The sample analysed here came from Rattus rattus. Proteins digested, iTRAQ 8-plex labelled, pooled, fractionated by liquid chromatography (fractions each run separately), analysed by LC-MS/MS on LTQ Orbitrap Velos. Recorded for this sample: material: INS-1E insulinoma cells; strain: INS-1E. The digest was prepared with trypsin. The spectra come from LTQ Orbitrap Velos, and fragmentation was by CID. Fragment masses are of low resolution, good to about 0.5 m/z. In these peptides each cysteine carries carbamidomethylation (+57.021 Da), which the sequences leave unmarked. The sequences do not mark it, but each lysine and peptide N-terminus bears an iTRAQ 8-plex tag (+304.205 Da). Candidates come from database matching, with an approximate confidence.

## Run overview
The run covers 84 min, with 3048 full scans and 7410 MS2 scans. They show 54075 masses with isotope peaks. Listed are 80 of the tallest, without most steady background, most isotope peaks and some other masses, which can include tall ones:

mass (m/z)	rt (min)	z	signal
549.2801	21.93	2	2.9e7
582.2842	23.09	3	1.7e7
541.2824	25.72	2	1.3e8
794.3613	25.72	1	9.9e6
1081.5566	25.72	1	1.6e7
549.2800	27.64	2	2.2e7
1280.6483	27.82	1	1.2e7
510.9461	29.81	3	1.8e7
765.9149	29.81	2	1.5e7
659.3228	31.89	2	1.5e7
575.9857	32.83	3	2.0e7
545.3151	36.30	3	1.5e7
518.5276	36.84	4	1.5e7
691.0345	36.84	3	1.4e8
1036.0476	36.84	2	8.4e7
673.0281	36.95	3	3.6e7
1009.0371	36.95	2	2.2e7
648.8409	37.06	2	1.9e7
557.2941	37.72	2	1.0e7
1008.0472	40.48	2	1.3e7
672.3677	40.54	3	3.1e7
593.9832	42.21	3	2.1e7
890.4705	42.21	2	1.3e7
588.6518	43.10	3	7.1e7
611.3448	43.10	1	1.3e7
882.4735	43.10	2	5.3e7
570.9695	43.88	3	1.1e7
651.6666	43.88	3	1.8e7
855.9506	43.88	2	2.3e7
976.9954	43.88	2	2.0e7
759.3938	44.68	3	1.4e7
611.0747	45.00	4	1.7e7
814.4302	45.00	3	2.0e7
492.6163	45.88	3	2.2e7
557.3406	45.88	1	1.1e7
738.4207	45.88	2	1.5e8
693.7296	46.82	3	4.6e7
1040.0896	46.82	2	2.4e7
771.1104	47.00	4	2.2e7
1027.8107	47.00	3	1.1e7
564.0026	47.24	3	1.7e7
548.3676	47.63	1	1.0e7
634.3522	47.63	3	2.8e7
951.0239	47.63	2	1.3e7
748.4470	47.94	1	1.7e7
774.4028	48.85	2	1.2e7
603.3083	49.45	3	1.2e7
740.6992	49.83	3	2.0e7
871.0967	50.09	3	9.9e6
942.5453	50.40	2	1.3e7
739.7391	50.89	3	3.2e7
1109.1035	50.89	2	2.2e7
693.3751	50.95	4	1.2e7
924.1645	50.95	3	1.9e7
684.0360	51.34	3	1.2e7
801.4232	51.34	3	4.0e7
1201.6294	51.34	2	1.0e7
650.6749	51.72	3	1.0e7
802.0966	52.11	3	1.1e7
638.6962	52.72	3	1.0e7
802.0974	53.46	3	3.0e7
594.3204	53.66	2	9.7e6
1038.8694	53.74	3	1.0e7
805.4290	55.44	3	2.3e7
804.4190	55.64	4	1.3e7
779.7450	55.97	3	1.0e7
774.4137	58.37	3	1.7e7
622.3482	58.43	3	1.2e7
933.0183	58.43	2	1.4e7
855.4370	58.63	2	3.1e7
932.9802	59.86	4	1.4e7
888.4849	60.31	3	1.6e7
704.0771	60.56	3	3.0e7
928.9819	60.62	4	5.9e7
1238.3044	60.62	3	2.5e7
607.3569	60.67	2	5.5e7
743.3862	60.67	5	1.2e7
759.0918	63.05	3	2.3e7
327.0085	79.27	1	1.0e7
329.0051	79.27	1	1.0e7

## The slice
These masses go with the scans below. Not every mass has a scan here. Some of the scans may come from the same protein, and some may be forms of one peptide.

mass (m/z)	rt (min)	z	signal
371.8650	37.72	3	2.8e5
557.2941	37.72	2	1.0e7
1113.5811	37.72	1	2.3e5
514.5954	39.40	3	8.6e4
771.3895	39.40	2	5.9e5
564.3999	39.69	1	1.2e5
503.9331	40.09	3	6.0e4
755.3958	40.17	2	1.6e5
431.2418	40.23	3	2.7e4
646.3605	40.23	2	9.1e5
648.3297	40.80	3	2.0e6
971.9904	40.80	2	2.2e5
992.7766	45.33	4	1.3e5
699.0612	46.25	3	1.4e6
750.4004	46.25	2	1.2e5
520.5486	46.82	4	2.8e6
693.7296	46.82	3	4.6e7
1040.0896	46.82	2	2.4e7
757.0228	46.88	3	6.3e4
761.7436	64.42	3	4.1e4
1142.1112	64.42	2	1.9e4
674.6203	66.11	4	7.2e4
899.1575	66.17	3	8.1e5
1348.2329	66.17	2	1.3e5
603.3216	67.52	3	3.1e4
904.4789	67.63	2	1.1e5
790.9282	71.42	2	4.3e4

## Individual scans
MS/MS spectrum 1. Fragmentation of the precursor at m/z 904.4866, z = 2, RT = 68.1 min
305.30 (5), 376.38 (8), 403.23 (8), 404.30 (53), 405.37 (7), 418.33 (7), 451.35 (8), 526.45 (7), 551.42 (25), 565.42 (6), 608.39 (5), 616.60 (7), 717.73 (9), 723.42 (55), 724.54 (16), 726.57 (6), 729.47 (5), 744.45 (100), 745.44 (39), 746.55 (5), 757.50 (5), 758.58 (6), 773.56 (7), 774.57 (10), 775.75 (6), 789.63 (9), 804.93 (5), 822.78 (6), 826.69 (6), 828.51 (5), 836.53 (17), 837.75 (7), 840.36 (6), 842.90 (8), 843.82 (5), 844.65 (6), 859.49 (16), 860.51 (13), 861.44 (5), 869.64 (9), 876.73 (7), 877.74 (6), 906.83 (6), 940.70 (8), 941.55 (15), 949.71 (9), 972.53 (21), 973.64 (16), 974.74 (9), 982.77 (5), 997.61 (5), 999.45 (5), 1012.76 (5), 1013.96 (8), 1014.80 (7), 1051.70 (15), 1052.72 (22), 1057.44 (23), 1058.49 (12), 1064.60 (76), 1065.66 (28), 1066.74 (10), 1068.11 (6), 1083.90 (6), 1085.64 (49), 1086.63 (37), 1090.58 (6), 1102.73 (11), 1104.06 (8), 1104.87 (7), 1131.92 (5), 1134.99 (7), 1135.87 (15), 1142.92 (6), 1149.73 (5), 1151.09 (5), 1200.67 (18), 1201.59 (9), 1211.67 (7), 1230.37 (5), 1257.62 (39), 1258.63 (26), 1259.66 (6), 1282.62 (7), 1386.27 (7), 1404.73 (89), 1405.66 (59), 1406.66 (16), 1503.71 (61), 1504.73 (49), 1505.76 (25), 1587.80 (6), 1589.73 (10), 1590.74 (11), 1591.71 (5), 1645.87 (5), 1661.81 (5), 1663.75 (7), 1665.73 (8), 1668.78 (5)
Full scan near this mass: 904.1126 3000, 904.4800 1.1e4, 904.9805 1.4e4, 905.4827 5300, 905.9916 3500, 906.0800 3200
Proposed peptides: {"VFGDILDFAYTSR": 0.90}
Peak identities:
376.38  a1
404.30  b1
405.37  b1 M+1
526.45  y4
551.42  b2
608.39  b3
723.42  b4
724.54  b4 M+1
744.45  y6
745.44  y6 M+1
836.53  b5
859.49  y7
949.71  b6
972.53  y8
973.64  y8 M+1
1064.60  b7
1065.66  b7 M+1
1085.64  y9
1086.63  y9 M+1
1200.67  y10
1201.59  y10 M+1
1211.67  b8
1257.62  y11
1258.63  y11 M+1
1282.62  b9
1404.73  y12
1405.66  y12 M+1

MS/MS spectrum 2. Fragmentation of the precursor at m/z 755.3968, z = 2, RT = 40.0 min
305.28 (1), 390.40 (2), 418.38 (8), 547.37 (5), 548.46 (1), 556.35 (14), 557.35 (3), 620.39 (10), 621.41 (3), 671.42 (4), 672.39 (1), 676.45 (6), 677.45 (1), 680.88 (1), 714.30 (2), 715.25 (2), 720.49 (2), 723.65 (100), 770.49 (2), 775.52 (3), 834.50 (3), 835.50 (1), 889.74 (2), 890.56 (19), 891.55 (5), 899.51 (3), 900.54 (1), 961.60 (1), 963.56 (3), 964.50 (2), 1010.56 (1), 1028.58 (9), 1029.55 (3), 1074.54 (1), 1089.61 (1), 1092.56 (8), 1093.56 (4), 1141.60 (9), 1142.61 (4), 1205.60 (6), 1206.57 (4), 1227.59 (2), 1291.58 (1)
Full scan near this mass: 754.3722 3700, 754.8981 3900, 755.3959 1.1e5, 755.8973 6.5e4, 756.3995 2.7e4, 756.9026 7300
Proposed peptides: {"IEEVDAQM(+15.99)VR": 0.99}
Peak identities:
390.40  a1
418.38  b1
547.37  b2
548.46  b2 M+1
620.39  y5
621.41  y5 M+1
676.45  b3
677.45  b3 M+1
775.52  b4
834.50  y7
835.50  y7 M+1
890.56  b5
891.55  b5 M+1
961.60  b6
963.56  y8
964.50  y8 M+1
1089.61  b7
1092.56  y9
1093.56  y9 M+1

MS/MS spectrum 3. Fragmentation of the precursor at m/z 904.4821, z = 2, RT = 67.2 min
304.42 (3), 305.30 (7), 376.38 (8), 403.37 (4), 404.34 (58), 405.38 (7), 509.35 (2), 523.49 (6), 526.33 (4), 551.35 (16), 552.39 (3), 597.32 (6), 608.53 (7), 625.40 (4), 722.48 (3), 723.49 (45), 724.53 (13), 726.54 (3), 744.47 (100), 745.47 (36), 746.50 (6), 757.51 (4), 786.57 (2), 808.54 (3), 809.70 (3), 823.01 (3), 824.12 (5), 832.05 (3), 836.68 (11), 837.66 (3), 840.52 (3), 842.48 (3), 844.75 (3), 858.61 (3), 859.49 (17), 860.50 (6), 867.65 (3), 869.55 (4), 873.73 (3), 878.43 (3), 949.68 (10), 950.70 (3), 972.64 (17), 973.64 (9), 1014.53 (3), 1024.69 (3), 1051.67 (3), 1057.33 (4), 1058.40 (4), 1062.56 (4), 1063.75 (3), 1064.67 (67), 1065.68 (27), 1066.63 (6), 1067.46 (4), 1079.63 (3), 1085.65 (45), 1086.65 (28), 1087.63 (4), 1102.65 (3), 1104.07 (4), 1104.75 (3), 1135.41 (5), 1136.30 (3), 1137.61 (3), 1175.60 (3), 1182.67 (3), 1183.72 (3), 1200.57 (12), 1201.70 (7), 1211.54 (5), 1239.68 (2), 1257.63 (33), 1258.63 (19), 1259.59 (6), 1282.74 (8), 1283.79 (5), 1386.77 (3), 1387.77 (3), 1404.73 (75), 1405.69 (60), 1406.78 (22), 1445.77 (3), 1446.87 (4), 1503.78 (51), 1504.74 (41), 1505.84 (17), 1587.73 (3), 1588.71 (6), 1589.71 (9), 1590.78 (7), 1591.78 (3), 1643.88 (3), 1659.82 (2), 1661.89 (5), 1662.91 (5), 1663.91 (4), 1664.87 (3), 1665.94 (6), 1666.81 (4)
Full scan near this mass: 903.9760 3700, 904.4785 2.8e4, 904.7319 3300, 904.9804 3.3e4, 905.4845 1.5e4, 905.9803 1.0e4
The same precursor as scan 1. Shared peaks include scan 1's y4, y6, y7, y8, y9, y10, y11 and y12.
Proposed peptides: {"VFGDILDFAYTSR": 0.99}
Peak identities:
376.38  a1
404.34  b1
405.38  b1 M+1
509.35  y4-NH3
523.49  a2
526.33  y4
551.35  b2
552.39  b2 M+1
597.32  y5
608.53  b3
723.49  b4
724.53  b4 M+1
726.54  y6-H2O
744.47  y6
745.47  y6 M+1
808.54  a5
836.68  b5
837.66  b5 M+1
842.48  y7-NH3
859.49  y7
860.50  y7 M+1
949.68  b6
950.70  b6 M+1
972.64  y8
973.64  y8 M+1
1064.67  b7
1065.68  b7 M+1
1085.65  y9
1086.65  y9 M+1
1182.67  y10-H2O
1200.57  y10
1201.70  y10 M+1
1239.68  y11-H2O
1257.63  y11
1258.63  y11 M+1
1282.74  b9
1283.79  b9 M+1
1386.77  y12-H2O
1404.73  y12
1405.69  y12 M+1
1445.77  b10

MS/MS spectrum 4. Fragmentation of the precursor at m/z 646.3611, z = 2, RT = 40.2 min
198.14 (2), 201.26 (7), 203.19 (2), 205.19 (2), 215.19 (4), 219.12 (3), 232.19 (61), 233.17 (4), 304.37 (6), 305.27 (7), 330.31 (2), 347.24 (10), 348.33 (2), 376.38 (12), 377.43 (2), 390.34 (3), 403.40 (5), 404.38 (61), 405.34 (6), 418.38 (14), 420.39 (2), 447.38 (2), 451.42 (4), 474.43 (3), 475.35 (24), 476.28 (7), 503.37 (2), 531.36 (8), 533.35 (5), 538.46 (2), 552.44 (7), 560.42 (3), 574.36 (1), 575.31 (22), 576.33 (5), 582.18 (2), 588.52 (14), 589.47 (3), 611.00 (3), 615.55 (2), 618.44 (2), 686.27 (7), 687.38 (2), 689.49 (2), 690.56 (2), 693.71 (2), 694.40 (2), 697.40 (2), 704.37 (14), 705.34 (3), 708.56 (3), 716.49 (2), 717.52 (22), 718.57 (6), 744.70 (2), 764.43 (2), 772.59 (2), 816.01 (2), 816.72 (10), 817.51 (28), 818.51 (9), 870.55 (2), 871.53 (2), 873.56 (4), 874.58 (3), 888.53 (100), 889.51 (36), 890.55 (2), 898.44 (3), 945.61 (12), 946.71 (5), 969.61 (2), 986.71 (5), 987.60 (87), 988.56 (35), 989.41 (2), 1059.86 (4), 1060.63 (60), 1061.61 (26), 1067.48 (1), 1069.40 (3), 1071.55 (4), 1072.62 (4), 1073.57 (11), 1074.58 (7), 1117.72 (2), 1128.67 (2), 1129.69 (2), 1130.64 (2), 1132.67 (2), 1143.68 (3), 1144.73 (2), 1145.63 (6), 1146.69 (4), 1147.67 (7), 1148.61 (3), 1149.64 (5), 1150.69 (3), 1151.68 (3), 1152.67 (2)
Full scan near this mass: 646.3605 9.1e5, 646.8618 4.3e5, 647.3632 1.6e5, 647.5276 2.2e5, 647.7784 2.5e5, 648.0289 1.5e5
Proposed peptides: {"VALEVEDGR": 0.99}
Peak identities:
215.19  y2-NH3
232.19  y2
347.24  y3
376.38  a1
404.38  b1
405.34  b1 M+1
475.35  b2
560.42  a3
575.31  y5
576.33  y5 M+1
588.52  b3
589.47  b3 M+1
704.37  y6
705.34  y6 M+1
717.52  b4
718.57  b4 M+1
816.72  b5
817.51  y7
818.51  y7 M+1
870.55  y8-H2O
871.53  y8-NH3
888.53  y8
889.51  y8 M+1
945.61  b6
946.71  b6 M+1
1060.63  b7
1061.61  b7 M+1
1117.72  b8

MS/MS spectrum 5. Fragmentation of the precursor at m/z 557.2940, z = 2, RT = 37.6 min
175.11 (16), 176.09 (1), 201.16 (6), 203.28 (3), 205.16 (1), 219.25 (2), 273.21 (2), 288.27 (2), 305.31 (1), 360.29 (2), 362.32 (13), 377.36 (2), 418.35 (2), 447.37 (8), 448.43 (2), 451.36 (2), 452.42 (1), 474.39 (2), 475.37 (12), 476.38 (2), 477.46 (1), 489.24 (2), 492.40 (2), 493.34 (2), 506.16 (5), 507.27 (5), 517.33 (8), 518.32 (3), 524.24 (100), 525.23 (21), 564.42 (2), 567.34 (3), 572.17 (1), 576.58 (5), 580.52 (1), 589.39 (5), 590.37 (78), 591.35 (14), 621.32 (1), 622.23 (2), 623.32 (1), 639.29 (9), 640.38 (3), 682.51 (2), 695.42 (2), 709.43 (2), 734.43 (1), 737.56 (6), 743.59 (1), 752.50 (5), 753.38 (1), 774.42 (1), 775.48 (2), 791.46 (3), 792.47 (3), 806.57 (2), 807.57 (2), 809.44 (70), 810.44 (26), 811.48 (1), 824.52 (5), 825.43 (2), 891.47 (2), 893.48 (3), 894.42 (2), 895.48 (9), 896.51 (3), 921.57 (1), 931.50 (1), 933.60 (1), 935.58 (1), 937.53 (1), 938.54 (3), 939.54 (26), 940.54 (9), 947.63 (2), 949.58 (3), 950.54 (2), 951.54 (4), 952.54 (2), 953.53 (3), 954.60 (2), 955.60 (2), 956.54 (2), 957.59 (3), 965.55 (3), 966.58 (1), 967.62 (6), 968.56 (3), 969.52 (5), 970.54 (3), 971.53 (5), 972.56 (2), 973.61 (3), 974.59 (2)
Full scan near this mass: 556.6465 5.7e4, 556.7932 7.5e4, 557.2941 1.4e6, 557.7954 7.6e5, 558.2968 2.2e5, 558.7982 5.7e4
Proposed peptides: {"GLDFSDR": 0.98}
Peak identities:
175.11  y1
273.21  y2-NH3
362.32  b1
377.36  y3
447.37  a2
475.37  b2
476.38  b2 M+1
524.24  y4
525.23  y4 M+1
590.37  b3
591.35  b3 M+1
639.29  y5
640.38  y5 M+1
737.56  b4
752.50  y6
753.38  y6 M+1
824.52  b5
825.43  b5 M+1
939.54  b6
940.54  b6 M+1

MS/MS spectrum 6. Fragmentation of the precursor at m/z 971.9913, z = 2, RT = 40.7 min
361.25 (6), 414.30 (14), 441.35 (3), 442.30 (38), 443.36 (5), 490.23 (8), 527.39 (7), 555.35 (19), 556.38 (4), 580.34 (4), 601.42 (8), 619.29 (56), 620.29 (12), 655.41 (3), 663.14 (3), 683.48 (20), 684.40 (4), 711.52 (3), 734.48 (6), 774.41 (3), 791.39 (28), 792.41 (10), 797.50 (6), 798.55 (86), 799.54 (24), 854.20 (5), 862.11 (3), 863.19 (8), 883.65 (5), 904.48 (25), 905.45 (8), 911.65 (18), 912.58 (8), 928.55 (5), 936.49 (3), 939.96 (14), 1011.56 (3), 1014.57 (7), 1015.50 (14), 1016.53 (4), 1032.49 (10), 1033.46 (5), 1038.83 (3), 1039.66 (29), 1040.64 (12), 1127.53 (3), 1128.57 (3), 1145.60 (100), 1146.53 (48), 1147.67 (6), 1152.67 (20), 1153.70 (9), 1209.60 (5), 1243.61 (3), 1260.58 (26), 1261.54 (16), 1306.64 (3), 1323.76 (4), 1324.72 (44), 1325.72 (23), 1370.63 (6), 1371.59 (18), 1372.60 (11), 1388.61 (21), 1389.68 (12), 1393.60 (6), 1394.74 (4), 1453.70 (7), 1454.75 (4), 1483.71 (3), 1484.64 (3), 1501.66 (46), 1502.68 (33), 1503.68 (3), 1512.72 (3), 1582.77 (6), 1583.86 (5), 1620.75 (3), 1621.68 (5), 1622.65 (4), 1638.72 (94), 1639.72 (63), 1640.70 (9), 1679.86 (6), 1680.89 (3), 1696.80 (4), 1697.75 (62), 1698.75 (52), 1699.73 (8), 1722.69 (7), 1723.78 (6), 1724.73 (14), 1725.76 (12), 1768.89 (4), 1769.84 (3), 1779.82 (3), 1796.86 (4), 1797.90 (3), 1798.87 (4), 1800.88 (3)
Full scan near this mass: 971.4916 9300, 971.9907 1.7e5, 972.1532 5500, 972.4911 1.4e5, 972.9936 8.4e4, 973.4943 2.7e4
Proposed peptides: {"HLQDLQLGDEEDAR": 0.99}
Peak identities:
361.25  y3
414.30  a1
442.30  b1
443.36  b1 M+1
490.23  y4
527.39  a2
555.35  b2
556.38  b2 M+1
619.29  y5
620.29  y5 M+1
655.41  a3
683.48  b3
684.40  b3 M+1
774.41  y7-NH3
791.39  y7
792.41  y7 M+1
798.55  b4
799.54  b4 M+1
883.65  a5
904.48  y8
905.45  y8 M+1
911.65  b5
912.58  b5 M+1
1011.56  a6
1014.57  y9-H2O
1015.50  y9-NH3
1016.53  y9-NH3 M+1
1032.49  y9
1033.46  y9 M+1
1039.66  b6
1040.64  b6 M+1
1127.53  y10-H2O
1145.60  y10
1146.53  y10 M+1
1152.67  b7
1153.70  b7 M+1
1209.60  b8
1243.61  y11-NH3
1260.58  y11
1261.54  y11 M+1
1306.64  b9-H2O
1324.72  b9
1325.72  b9 M+1
1370.63  y12-H2O
1371.59  y12-NH3
1372.60  y12-NH3 M+1
1388.61  y12
1389.68  y12 M+1
1453.70  b10
1454.75  b10 M+1
1483.71  y13-H2O
1501.66  y13
1502.68  y13 M+1
1582.77  b11
1583.86  b11 M+1
1679.86  b12-H2O
1697.75  b12
1698.75  b12 M+1
1768.89  b13
1769.84  b13 M+1

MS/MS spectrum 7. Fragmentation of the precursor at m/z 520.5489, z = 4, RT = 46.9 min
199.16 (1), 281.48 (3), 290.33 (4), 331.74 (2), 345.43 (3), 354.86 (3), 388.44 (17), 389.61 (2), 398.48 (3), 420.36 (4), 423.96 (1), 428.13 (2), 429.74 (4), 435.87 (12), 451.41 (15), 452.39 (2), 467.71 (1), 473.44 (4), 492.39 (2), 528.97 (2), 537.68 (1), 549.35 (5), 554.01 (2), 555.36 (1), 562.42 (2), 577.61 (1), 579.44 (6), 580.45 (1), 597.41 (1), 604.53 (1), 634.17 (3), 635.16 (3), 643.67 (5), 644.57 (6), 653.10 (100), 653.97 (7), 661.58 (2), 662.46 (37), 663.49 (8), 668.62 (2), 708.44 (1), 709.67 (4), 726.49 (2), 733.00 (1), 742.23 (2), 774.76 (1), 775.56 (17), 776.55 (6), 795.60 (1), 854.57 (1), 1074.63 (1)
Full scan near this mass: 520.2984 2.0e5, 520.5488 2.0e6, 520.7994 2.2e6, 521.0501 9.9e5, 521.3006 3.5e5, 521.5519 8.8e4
Proposed peptides: {"DEILPTTPISEQK": 0.99}
Peak identities:
290.33  y2 2+
354.86  y3 2+
388.44  b4 2+
398.48  y4 2+
420.36  b1
451.41  y1
452.39  y1 M+1
549.35  b2
579.44  y2
580.45  y2 M+1
653.10  y9 2+
662.46  b3
663.49  b3 M+1
709.67  y10 2+
775.56  b4
776.55  b4 M+1

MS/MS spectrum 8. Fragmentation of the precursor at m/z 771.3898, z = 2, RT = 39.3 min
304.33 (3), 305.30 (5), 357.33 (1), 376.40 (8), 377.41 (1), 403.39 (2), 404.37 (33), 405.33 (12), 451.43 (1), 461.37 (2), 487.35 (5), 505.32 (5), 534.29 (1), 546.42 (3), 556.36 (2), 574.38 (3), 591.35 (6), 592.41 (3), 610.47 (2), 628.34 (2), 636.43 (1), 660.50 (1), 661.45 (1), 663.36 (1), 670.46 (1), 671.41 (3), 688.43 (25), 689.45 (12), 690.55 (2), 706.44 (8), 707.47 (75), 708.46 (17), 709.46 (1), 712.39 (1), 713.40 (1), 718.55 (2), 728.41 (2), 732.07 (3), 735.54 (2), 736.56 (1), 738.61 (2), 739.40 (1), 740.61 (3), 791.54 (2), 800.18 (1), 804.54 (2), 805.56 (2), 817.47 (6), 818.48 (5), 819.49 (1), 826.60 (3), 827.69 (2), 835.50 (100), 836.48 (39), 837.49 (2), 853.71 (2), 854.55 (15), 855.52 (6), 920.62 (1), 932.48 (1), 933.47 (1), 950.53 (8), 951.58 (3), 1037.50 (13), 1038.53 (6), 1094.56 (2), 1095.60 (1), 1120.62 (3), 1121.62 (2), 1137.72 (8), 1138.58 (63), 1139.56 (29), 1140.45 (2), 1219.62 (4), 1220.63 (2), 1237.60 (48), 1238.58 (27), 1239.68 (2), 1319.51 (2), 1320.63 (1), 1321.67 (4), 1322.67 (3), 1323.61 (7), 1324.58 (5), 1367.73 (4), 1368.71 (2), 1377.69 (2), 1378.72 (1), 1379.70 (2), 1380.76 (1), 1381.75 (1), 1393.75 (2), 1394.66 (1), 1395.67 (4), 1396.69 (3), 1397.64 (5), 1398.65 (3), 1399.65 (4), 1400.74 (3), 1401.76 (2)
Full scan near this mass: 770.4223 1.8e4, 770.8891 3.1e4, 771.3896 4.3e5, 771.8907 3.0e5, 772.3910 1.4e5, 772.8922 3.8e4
Proposed peptides: {"VTSDFPGETER": 0.99}
Peak identities:
304.33  y2
376.40  a1
404.37  b1
405.33  y3
487.35  b2-H2O
505.32  b2
591.35  y5
592.41  b3
671.41  y6-NH3
688.43  y6
707.47  b4
708.46  b4 M+1
817.47  y7-H2O
826.60  a5
835.50  y7
836.48  y7 M+1
854.55  b5
855.52  b5 M+1
950.53  y8
951.58  b6
1037.50  y9
1038.53  y9 M+1
1120.62  y10-H2O
1137.72  b8
1138.58  y10
1139.56  y10 M+1
1367.73  b10
1368.71  b10 M+1

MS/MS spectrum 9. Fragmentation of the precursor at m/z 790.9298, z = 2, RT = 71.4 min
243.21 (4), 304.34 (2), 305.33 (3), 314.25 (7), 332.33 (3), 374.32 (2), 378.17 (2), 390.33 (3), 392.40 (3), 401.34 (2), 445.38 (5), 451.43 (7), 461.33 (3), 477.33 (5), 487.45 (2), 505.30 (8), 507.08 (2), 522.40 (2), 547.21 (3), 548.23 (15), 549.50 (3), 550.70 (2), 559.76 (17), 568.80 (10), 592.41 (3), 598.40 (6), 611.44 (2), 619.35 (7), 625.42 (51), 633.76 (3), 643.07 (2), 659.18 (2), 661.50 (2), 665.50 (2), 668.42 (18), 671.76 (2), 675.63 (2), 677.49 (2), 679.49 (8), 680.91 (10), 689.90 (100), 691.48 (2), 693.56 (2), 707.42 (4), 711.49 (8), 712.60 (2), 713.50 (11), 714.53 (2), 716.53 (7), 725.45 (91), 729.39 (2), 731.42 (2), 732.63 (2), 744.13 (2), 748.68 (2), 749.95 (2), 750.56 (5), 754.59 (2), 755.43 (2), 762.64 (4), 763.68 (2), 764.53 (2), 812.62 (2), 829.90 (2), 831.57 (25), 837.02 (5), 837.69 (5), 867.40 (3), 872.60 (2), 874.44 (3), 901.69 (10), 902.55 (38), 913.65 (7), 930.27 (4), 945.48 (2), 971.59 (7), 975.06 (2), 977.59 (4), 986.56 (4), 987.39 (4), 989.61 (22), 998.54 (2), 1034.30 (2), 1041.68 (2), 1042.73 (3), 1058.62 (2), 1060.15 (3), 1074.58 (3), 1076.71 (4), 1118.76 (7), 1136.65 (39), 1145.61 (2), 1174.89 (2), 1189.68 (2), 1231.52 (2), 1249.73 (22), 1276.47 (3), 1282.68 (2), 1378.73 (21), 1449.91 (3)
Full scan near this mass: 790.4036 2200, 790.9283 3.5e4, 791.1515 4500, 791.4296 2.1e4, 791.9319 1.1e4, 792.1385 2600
Proposed peptides: {"SLYYASFLEAL": 0.99}
Peak identities:
314.25  y3-H2O
332.33  y3
392.40  b1
445.38  y4
477.33  a2
505.30  b2
592.41  y5
661.50  y6-H2O
668.42  b3
679.49  y6
750.56  y7
831.57  b4
902.55  b5
913.65  y8
971.59  b6-H2O
989.61  b6
1058.62  y9-H2O
1076.71  y9
1136.65  b7
1249.73  b8
1378.73  b9
1449.91  b10

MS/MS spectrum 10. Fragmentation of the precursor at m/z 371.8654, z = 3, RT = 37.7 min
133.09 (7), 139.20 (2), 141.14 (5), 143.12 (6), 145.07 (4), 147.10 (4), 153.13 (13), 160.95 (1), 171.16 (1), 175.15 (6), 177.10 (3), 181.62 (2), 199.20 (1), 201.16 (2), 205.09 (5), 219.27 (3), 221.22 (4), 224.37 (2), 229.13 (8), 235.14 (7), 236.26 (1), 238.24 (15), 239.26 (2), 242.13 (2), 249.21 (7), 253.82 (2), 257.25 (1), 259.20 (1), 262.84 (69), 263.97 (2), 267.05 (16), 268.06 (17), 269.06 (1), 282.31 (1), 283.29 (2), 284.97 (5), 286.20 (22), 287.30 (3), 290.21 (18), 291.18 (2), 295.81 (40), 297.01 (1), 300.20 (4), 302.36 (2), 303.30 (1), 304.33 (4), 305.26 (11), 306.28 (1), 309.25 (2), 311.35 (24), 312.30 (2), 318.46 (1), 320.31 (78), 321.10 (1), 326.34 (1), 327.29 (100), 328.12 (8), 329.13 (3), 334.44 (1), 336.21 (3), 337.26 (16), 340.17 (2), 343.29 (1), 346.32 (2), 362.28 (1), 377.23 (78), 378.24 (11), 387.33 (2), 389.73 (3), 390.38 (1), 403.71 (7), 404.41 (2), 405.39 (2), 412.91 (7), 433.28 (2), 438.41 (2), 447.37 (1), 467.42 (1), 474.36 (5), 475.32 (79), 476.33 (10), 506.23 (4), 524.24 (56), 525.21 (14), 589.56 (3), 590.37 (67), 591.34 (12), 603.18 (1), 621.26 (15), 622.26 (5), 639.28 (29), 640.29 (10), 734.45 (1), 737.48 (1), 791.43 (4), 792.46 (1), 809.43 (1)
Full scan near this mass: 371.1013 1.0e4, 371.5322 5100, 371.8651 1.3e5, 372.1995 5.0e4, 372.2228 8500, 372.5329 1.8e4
The same neutral mass as scan 5, in a different charge state and at about the same time. Shared peaks include that scan's b2, b3, y1, y3, y4 and y5.
Proposed peptides: {"GLDFSDR": 0.99}
Peak identities:
175.15  y1
238.24  b2 2+
262.84  y4 2+
290.21  y2
295.81  b3 2+
311.35  y5-H2O 2+
320.31  y5 2+
377.23  y3
378.24  y3 M+1
475.32  b2
476.33  b2 M+1
506.23  y4-H2O
524.24  y4
525.21  y4 M+1
590.37  b3
591.34  b3 M+1
621.26  y5-H2O
639.28  y5
640.29  y5 M+1

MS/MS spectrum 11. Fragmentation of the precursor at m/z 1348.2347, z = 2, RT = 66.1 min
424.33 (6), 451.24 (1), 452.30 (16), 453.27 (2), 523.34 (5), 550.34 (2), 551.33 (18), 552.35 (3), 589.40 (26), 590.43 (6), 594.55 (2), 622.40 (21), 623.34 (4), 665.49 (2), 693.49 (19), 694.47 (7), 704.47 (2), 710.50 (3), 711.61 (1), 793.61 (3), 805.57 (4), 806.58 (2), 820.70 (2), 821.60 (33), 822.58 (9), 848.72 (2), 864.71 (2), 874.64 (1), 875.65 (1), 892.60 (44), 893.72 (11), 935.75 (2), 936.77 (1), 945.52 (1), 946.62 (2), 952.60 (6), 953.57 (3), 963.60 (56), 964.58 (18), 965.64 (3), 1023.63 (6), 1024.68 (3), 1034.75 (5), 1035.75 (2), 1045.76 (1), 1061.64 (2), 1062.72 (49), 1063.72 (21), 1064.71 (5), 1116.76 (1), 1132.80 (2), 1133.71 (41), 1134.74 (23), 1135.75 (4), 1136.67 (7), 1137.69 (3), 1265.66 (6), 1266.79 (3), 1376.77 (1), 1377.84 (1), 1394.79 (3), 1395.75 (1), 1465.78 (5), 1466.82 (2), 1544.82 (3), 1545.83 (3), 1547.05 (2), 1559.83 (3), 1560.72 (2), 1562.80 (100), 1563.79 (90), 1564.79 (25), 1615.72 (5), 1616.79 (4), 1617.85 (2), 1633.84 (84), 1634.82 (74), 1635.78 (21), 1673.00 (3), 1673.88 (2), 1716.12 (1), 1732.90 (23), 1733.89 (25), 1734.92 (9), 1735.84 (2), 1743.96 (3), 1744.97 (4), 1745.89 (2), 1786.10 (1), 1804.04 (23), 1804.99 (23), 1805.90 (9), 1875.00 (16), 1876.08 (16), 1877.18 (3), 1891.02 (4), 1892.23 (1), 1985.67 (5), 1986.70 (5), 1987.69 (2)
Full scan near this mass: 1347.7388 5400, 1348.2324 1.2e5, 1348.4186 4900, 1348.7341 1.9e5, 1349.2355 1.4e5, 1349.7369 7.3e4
Proposed peptides: {"FVAAQAAVAPAEELAFTDSLITR": 0.99}
Peak identities:
424.33  a1
452.30  b1
453.27  b1 M+1
523.34  a2
551.33  b2
552.35  b2 M+1
589.40  y5
590.43  y5 M+1
622.40  b3
623.34  b3 M+1
693.49  b4
694.47  b4 M+1
704.47  y6
793.61  a5
805.57  y7
806.58  y7 M+1
821.60  b5
822.58  b5 M+1
892.60  b6
893.72  b6 M+1
946.62  b7-NH3
952.60  y8
953.57  y8 M+1
963.60  b7
964.58  b7 M+1
1023.63  y9
1024.68  y9 M+1
1034.75  a8
1062.72  b8
1063.72  b8 M+1
1133.71  b9
1134.74  b9 M+1
1136.67  y10
1137.69  y10 M+1
1265.66  y11
1266.79  y11 M+1
1376.77  y12-H2O
1394.79  y12
1395.75  y12 M+1
1465.78  y13
1466.82  y13 M+1
1544.82  y14-H2O
1559.83  b13
1560.72  b13 M+1
1562.80  y14
1563.79  y14 M+1
1633.84  y15
1634.82  y15 M+1
1673.00  b14
1673.88  b14 M+1
1732.90  y16
1733.89  y16 M+1
1743.96  b15
1744.97  b15 M+1
1804.04  y17
1804.99  y17 M+1
1875.00  y18
1876.08  y18 M+1
1891.02  b16

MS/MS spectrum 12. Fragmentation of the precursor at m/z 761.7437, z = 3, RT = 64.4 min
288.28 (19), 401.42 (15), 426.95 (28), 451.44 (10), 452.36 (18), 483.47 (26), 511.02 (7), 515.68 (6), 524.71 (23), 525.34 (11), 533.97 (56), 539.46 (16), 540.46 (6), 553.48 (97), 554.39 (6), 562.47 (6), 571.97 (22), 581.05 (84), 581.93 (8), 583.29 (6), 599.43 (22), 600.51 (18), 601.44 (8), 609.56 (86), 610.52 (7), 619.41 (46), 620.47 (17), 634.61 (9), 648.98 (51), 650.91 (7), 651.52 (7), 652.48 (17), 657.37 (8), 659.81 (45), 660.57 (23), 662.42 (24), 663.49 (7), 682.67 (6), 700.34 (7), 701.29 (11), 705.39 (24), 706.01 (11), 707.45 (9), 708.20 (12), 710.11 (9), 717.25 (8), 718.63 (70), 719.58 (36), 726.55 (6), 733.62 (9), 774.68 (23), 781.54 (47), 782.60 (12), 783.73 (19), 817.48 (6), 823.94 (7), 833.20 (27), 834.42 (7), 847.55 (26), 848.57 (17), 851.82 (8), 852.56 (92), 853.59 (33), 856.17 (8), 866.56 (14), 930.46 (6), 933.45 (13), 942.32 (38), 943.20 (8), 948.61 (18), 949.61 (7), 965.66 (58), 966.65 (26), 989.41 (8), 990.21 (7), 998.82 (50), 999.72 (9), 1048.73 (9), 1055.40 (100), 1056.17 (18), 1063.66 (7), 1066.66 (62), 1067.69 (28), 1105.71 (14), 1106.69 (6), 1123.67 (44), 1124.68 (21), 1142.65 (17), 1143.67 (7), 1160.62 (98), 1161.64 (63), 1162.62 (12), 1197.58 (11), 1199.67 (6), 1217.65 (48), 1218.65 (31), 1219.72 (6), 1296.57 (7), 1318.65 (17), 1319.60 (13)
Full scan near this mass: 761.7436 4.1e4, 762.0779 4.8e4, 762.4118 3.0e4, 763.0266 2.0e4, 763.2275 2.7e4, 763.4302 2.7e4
Proposed peptides: {"FSLEALTGPDTEVW(+31.99)LIR": 0.90}
Peak identities:
288.28  y2
401.42  y3
452.36  b1
539.46  b2
540.46  b2 M+1
553.48  b8-H2O 2+
562.47  b8 2+
571.97  y9-H2O 2+
581.05  y9 2+
609.56  y10 2+
619.41  y4
620.47  y4 M+1
650.91  y11-H2O 2+
652.48  b3
659.81  y11 2+
707.45  y12-H2O 2+
710.11  b11-H2O 2+
718.63  y5 or b11 2+
774.68  b12-H2O 2+
781.54  b4
782.60  b4 M+1
783.73  b12 2+
823.94  b13-H2O 2+
833.20  b13 2+
847.55  y6
848.57  y6 M+1
852.56  b5
853.59  b5 M+1
930.46  y7-H2O
942.32  b14 2+
948.61  y7
949.61  y7 M+1
965.66  b6
966.65  b6 M+1
998.82  b15 2+
1048.73  b7-H2O
1055.40  b16 2+
1063.66  y8
1066.66  b7
1067.69  b7 M+1
1105.71  b8-H2O
1106.69  b8-H2O M+1
1123.67  b8
1124.68  b8 M+1
1142.65  y9-H2O
1160.62  y9
1161.64  y9 M+1
1199.67  y10-H2O
1217.65  y10
1218.65  y10 M+1
1318.65  y11
1319.60  y11 M+1

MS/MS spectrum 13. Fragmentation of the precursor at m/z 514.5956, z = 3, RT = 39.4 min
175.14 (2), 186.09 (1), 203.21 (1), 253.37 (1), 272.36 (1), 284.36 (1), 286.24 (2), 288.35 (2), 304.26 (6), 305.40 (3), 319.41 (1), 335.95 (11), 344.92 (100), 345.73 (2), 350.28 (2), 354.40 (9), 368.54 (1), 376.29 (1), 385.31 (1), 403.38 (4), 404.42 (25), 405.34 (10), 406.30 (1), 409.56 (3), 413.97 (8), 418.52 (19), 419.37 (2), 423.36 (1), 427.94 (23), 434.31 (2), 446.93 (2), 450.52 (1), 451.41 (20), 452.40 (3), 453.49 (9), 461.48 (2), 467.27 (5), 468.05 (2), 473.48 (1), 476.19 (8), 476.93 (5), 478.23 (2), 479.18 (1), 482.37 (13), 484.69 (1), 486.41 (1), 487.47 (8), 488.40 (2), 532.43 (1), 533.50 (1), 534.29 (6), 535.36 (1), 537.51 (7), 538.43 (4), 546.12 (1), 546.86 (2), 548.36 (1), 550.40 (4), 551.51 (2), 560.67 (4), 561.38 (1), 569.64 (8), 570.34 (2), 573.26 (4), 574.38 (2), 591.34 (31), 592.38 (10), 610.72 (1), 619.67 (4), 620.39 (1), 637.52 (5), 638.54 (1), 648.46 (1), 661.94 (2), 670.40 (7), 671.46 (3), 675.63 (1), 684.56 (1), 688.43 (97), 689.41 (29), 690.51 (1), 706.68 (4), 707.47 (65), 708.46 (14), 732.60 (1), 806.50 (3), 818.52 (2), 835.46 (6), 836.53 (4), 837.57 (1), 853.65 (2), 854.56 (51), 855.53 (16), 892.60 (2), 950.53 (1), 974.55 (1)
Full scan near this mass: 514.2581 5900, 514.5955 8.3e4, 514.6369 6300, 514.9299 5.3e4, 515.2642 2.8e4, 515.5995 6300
Same neutral mass as scan 8, in a different charge state and at about the same time. Recurring here: scan 8's b1, b4, b5, y2, y3, y5, y6 and y7.
Proposed peptides: {"VTSDFPGETER": 0.99}
Peak identities:
304.26  y2
335.95  y6-H2O 2+
344.92  y6 2+
354.40  b4 2+
404.42  b1
405.34  y3
406.30  y3 M+1
418.52  y7 2+
427.94  b5 2+
487.47  b2-H2O
488.40  b2-H2O M+1
534.29  y4
535.36  y4 M+1
591.34  y5
670.40  y6-H2O
671.46  y6-H2O M+1
688.43  y6
689.41  y6 M+1
707.47  b4
708.46  b4 M+1
835.46  y7
854.56  b5
855.53  b5 M+1

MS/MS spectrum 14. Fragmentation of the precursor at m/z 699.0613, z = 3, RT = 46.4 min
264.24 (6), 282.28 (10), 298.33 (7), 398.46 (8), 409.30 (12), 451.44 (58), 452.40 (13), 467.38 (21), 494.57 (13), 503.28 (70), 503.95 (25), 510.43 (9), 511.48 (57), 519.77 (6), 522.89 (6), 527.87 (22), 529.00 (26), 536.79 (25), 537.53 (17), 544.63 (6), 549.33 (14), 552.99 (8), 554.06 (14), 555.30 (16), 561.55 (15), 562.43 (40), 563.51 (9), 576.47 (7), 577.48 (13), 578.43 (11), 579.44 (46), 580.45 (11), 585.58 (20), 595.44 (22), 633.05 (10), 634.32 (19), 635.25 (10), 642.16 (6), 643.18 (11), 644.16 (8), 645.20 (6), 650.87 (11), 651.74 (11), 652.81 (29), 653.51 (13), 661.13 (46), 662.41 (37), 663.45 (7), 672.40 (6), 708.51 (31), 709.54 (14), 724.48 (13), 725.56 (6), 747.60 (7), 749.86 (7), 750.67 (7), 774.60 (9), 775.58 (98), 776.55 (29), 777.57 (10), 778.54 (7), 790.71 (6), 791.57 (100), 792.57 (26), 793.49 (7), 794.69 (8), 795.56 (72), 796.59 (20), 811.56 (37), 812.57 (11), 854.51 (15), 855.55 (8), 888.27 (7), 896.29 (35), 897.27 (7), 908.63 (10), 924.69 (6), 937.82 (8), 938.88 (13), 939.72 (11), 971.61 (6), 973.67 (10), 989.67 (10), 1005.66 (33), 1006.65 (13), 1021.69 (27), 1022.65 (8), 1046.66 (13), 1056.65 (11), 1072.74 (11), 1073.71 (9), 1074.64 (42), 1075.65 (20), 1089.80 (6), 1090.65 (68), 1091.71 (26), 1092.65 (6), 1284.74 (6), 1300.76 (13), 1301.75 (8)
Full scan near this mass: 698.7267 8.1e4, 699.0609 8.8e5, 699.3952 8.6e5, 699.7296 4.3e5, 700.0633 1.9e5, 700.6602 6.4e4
Against scan 7, the neutral mass is about 16.00 Da heavier. The peaks in common include that scan's b2, b3, b4, y1, y2 and y4 2+. Moved by the same mass, divided by the ion's charge: that scan's y9 2+ to 661.13.
Proposed peptides: {"DEILP(+15.99)TTPISEQK": 0.65, "DEILPTTP(+15.99)ISEQK": 0.05, "something unlisted": 0.30}
The peaks do not settle the modification site.
Peak identities for the leading candidate:
398.46  y4 2+
451.44  y1
452.40  y1 M+1
503.28  y6 2+
549.33  b2
554.06  y7 2+
562.43  y2-NH3
563.51  y2-NH3 M+1
579.44  y2
580.45  y2 M+1
585.58  b8-H2O 2+
650.87  b9 2+
661.13  y9 2+
662.41  b3
663.45  b3 M+1
708.51  y3
709.54  y3 M+1
775.58  b4
776.55  b4 M+1
795.56  y4
796.59  y4 M+1
908.63  y5
971.61  b6-H2O
989.67  b6
1005.66  y6
1006.65  y6 M+1
1090.65  b7
1091.71  b7 M+1
1300.76  b9
1301.75  b9 M+1

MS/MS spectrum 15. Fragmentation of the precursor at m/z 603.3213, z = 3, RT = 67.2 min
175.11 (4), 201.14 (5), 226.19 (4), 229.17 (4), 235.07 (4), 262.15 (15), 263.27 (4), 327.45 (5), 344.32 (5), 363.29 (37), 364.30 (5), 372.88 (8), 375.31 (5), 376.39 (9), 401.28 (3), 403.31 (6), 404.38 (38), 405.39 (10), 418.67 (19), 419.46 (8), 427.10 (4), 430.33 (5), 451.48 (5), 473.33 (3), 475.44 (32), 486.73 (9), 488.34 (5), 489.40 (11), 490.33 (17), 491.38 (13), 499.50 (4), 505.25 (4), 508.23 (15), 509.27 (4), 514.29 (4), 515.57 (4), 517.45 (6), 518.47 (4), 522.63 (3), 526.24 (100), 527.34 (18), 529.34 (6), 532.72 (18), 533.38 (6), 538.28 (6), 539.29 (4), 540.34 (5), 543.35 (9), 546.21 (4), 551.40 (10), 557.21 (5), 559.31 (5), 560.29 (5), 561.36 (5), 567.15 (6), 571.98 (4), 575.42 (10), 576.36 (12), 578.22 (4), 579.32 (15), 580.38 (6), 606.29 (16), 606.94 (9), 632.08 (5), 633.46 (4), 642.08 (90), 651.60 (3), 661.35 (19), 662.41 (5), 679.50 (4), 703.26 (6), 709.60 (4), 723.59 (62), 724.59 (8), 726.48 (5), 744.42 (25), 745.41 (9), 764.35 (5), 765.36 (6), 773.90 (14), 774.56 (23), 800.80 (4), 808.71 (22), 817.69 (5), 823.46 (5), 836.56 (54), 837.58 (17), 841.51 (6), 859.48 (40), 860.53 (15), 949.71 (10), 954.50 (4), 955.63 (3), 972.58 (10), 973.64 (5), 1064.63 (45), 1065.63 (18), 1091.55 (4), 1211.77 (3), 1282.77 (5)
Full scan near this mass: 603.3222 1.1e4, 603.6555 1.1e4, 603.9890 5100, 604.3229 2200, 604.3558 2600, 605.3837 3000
The same neutral mass as scan 3, in a different charge state and at about the same time. Recurring here: scan 3's b5, b6, b7, b9, y4, y6, y7 and y8.
Proposed peptides: {"VFGDILDFAYTSR": 0.99}
Peak identities:
175.11  y1
262.15  y2
363.29  y3
364.30  y3 M+1
372.88  y6 2+
376.39  a1
404.38  b1
405.39  b1 M+1
430.33  y7 2+
475.44  b6 2+
486.73  y8 2+
508.23  y4-H2O
526.24  y4
527.34  y4 M+1
532.72  b7 2+
543.35  y9 2+
551.40  b2
579.32  y5-H2O
606.29  b8 2+
642.08  b9 2+
723.59  b10 2+
744.42  y6
745.41  y6 M+1
773.90  b11 2+
808.71  b12-H2O 2+
836.56  b5
837.58  b5 M+1
859.48  y7
860.53  y7 M+1
949.71  b6
954.50  y8-H2O
972.58  y8
973.64  y8 M+1
1064.63  b7
1065.63  b7 M+1
1211.77  b8
1282.77  b9

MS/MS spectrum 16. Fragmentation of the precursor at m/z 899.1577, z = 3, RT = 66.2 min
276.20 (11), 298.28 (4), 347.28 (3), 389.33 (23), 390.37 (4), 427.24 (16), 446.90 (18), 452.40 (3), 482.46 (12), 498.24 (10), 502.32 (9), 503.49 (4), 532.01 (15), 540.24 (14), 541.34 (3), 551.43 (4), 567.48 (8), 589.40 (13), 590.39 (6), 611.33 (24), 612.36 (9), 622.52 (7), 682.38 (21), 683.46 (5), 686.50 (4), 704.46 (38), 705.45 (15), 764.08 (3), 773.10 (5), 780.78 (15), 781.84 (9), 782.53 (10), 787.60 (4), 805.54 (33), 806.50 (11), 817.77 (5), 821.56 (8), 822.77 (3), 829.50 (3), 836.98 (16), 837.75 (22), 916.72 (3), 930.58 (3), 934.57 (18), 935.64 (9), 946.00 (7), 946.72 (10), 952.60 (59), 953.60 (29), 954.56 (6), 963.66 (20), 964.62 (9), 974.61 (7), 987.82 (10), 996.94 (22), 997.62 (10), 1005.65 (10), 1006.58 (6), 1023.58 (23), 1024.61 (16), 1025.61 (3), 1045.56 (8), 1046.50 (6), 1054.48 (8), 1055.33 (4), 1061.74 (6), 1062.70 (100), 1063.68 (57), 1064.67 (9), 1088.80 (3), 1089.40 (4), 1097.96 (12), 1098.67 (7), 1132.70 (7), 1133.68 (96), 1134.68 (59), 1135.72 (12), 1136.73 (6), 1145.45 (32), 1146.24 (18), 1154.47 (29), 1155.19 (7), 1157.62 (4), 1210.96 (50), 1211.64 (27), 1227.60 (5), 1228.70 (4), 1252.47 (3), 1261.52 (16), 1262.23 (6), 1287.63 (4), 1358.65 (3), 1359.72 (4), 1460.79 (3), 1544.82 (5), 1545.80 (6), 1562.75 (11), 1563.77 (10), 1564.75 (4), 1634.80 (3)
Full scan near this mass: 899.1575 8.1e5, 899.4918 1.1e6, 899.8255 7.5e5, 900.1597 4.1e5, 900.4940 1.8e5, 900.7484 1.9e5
Same neutral mass as scan 11, in a different charge state and at about the same time. Recurring here: that scan's b8, b9, y5, y6, y7, y8, y9 and y14.
Proposed peptides: {"FVAAQAAVAPAEELAFTDSLITR": 0.99}
Peak identities:
276.20  y2
389.33  y3
390.37  y3 M+1
446.90  b6 2+
452.40  b1
482.46  b7 2+
502.32  y4
503.49  y4 M+1
532.01  b8 2+
551.43  b2
589.40  y5
590.39  y5 M+1
622.52  b3
686.50  y6-H2O
704.46  y6
705.45  y6 M+1
773.10  y14-H2O 2+
780.78  b13 2+
805.54  y7
806.50  y7 M+1
821.56  b5
836.98  b14 2+
934.57  y8-H2O
935.64  y8-H2O M+1
946.00  b16 2+
952.60  y8
953.60  y8 M+1
963.66  b7
964.62  b7 M+1
987.82  b17-H2O 2+
996.94  b17 2+
1005.65  y9-H2O
1023.58  y9
1024.61  y9 M+1
1054.48  b18 2+
1062.70  b8
1063.68  b8 M+1
1088.80  b19-H2O 2+
1097.96  b19 2+
1133.68  b9
1134.68  b9 M+1
1145.45  b20-H2O 2+
1154.47  b20 2+
1210.96  b21 2+
1261.52  b22 2+
1544.82  y14-H2O
1545.80  y14-NH3
1562.75  y14
1563.77  y14 M+1

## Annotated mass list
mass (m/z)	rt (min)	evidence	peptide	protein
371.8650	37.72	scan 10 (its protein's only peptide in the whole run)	GLDFSDR	Dctn2 (rests on one peptide)
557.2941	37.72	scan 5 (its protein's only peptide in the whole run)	GLDFSDR	Dctn2 (rests on one peptide)
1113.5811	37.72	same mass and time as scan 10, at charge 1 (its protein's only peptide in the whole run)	GLDFSDR	Dctn2 (rests on one peptide)
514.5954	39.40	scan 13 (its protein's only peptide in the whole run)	VTSDFPGETER	Syne2 (rests on one peptide)
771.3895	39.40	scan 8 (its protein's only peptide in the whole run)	VTSDFPGETER	Syne2 (rests on one peptide)
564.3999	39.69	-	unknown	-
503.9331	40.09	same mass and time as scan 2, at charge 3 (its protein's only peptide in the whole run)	IEEVDAQM(+15.99)VR	Uqcrc1 (rests on one peptide)
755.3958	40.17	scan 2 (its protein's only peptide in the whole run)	IEEVDAQM(+15.99)VR	Uqcrc1 (rests on one peptide)
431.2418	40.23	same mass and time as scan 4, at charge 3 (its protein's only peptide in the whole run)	VALEVEDGR	Kdm5c (rests on one peptide)
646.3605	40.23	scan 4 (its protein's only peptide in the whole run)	VALEVEDGR	Kdm5c (rests on one peptide)
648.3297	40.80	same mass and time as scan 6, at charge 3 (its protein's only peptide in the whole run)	HLQDLQLGDEEDAR	Bms1 (rests on one peptide)
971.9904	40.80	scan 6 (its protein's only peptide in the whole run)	HLQDLQLGDEEDAR	Bms1 (rests on one peptide)
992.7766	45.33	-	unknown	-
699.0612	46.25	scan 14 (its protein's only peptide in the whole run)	DEILP(+15.99)TTPISEQK (uncertain)	Rps3, if the peptide is right (rests on one peptide)
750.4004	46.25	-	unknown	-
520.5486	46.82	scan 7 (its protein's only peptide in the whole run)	DEILPTTPISEQK	Rps3 (rests on one peptide)
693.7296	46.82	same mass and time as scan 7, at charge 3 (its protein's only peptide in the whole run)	DEILPTTPISEQK	Rps3 (rests on one peptide)
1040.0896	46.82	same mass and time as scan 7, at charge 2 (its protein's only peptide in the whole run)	DEILPTTPISEQK	Rps3 (rests on one peptide)
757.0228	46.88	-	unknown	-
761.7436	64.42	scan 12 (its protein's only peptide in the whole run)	FSLEALTGPDTEVW(+31.99)LIR	Polr1g (rests on one peptide)
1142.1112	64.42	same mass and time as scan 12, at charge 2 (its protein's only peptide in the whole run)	FSLEALTGPDTEVW(+31.99)LIR	Polr1g (rests on one peptide)
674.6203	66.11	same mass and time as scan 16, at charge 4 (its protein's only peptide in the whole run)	FVAAQAAVAPAEELAFTDSLITR	Rabggta (rests on one peptide)
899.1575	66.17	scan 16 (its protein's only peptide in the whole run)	FVAAQAAVAPAEELAFTDSLITR	Rabggta (rests on one peptide)
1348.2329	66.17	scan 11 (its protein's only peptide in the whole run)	FVAAQAAVAPAEELAFTDSLITR	Rabggta (rests on one peptide)
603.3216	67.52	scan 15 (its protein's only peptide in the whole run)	VFGDILDFAYTSR	Patz1 (rests on one peptide)
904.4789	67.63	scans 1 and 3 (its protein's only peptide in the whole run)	VFGDILDFAYTSR	Patz1 (rests on one peptide)
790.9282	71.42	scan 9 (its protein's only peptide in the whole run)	SLYYASFLEAL	Eif3j (rests on one peptide)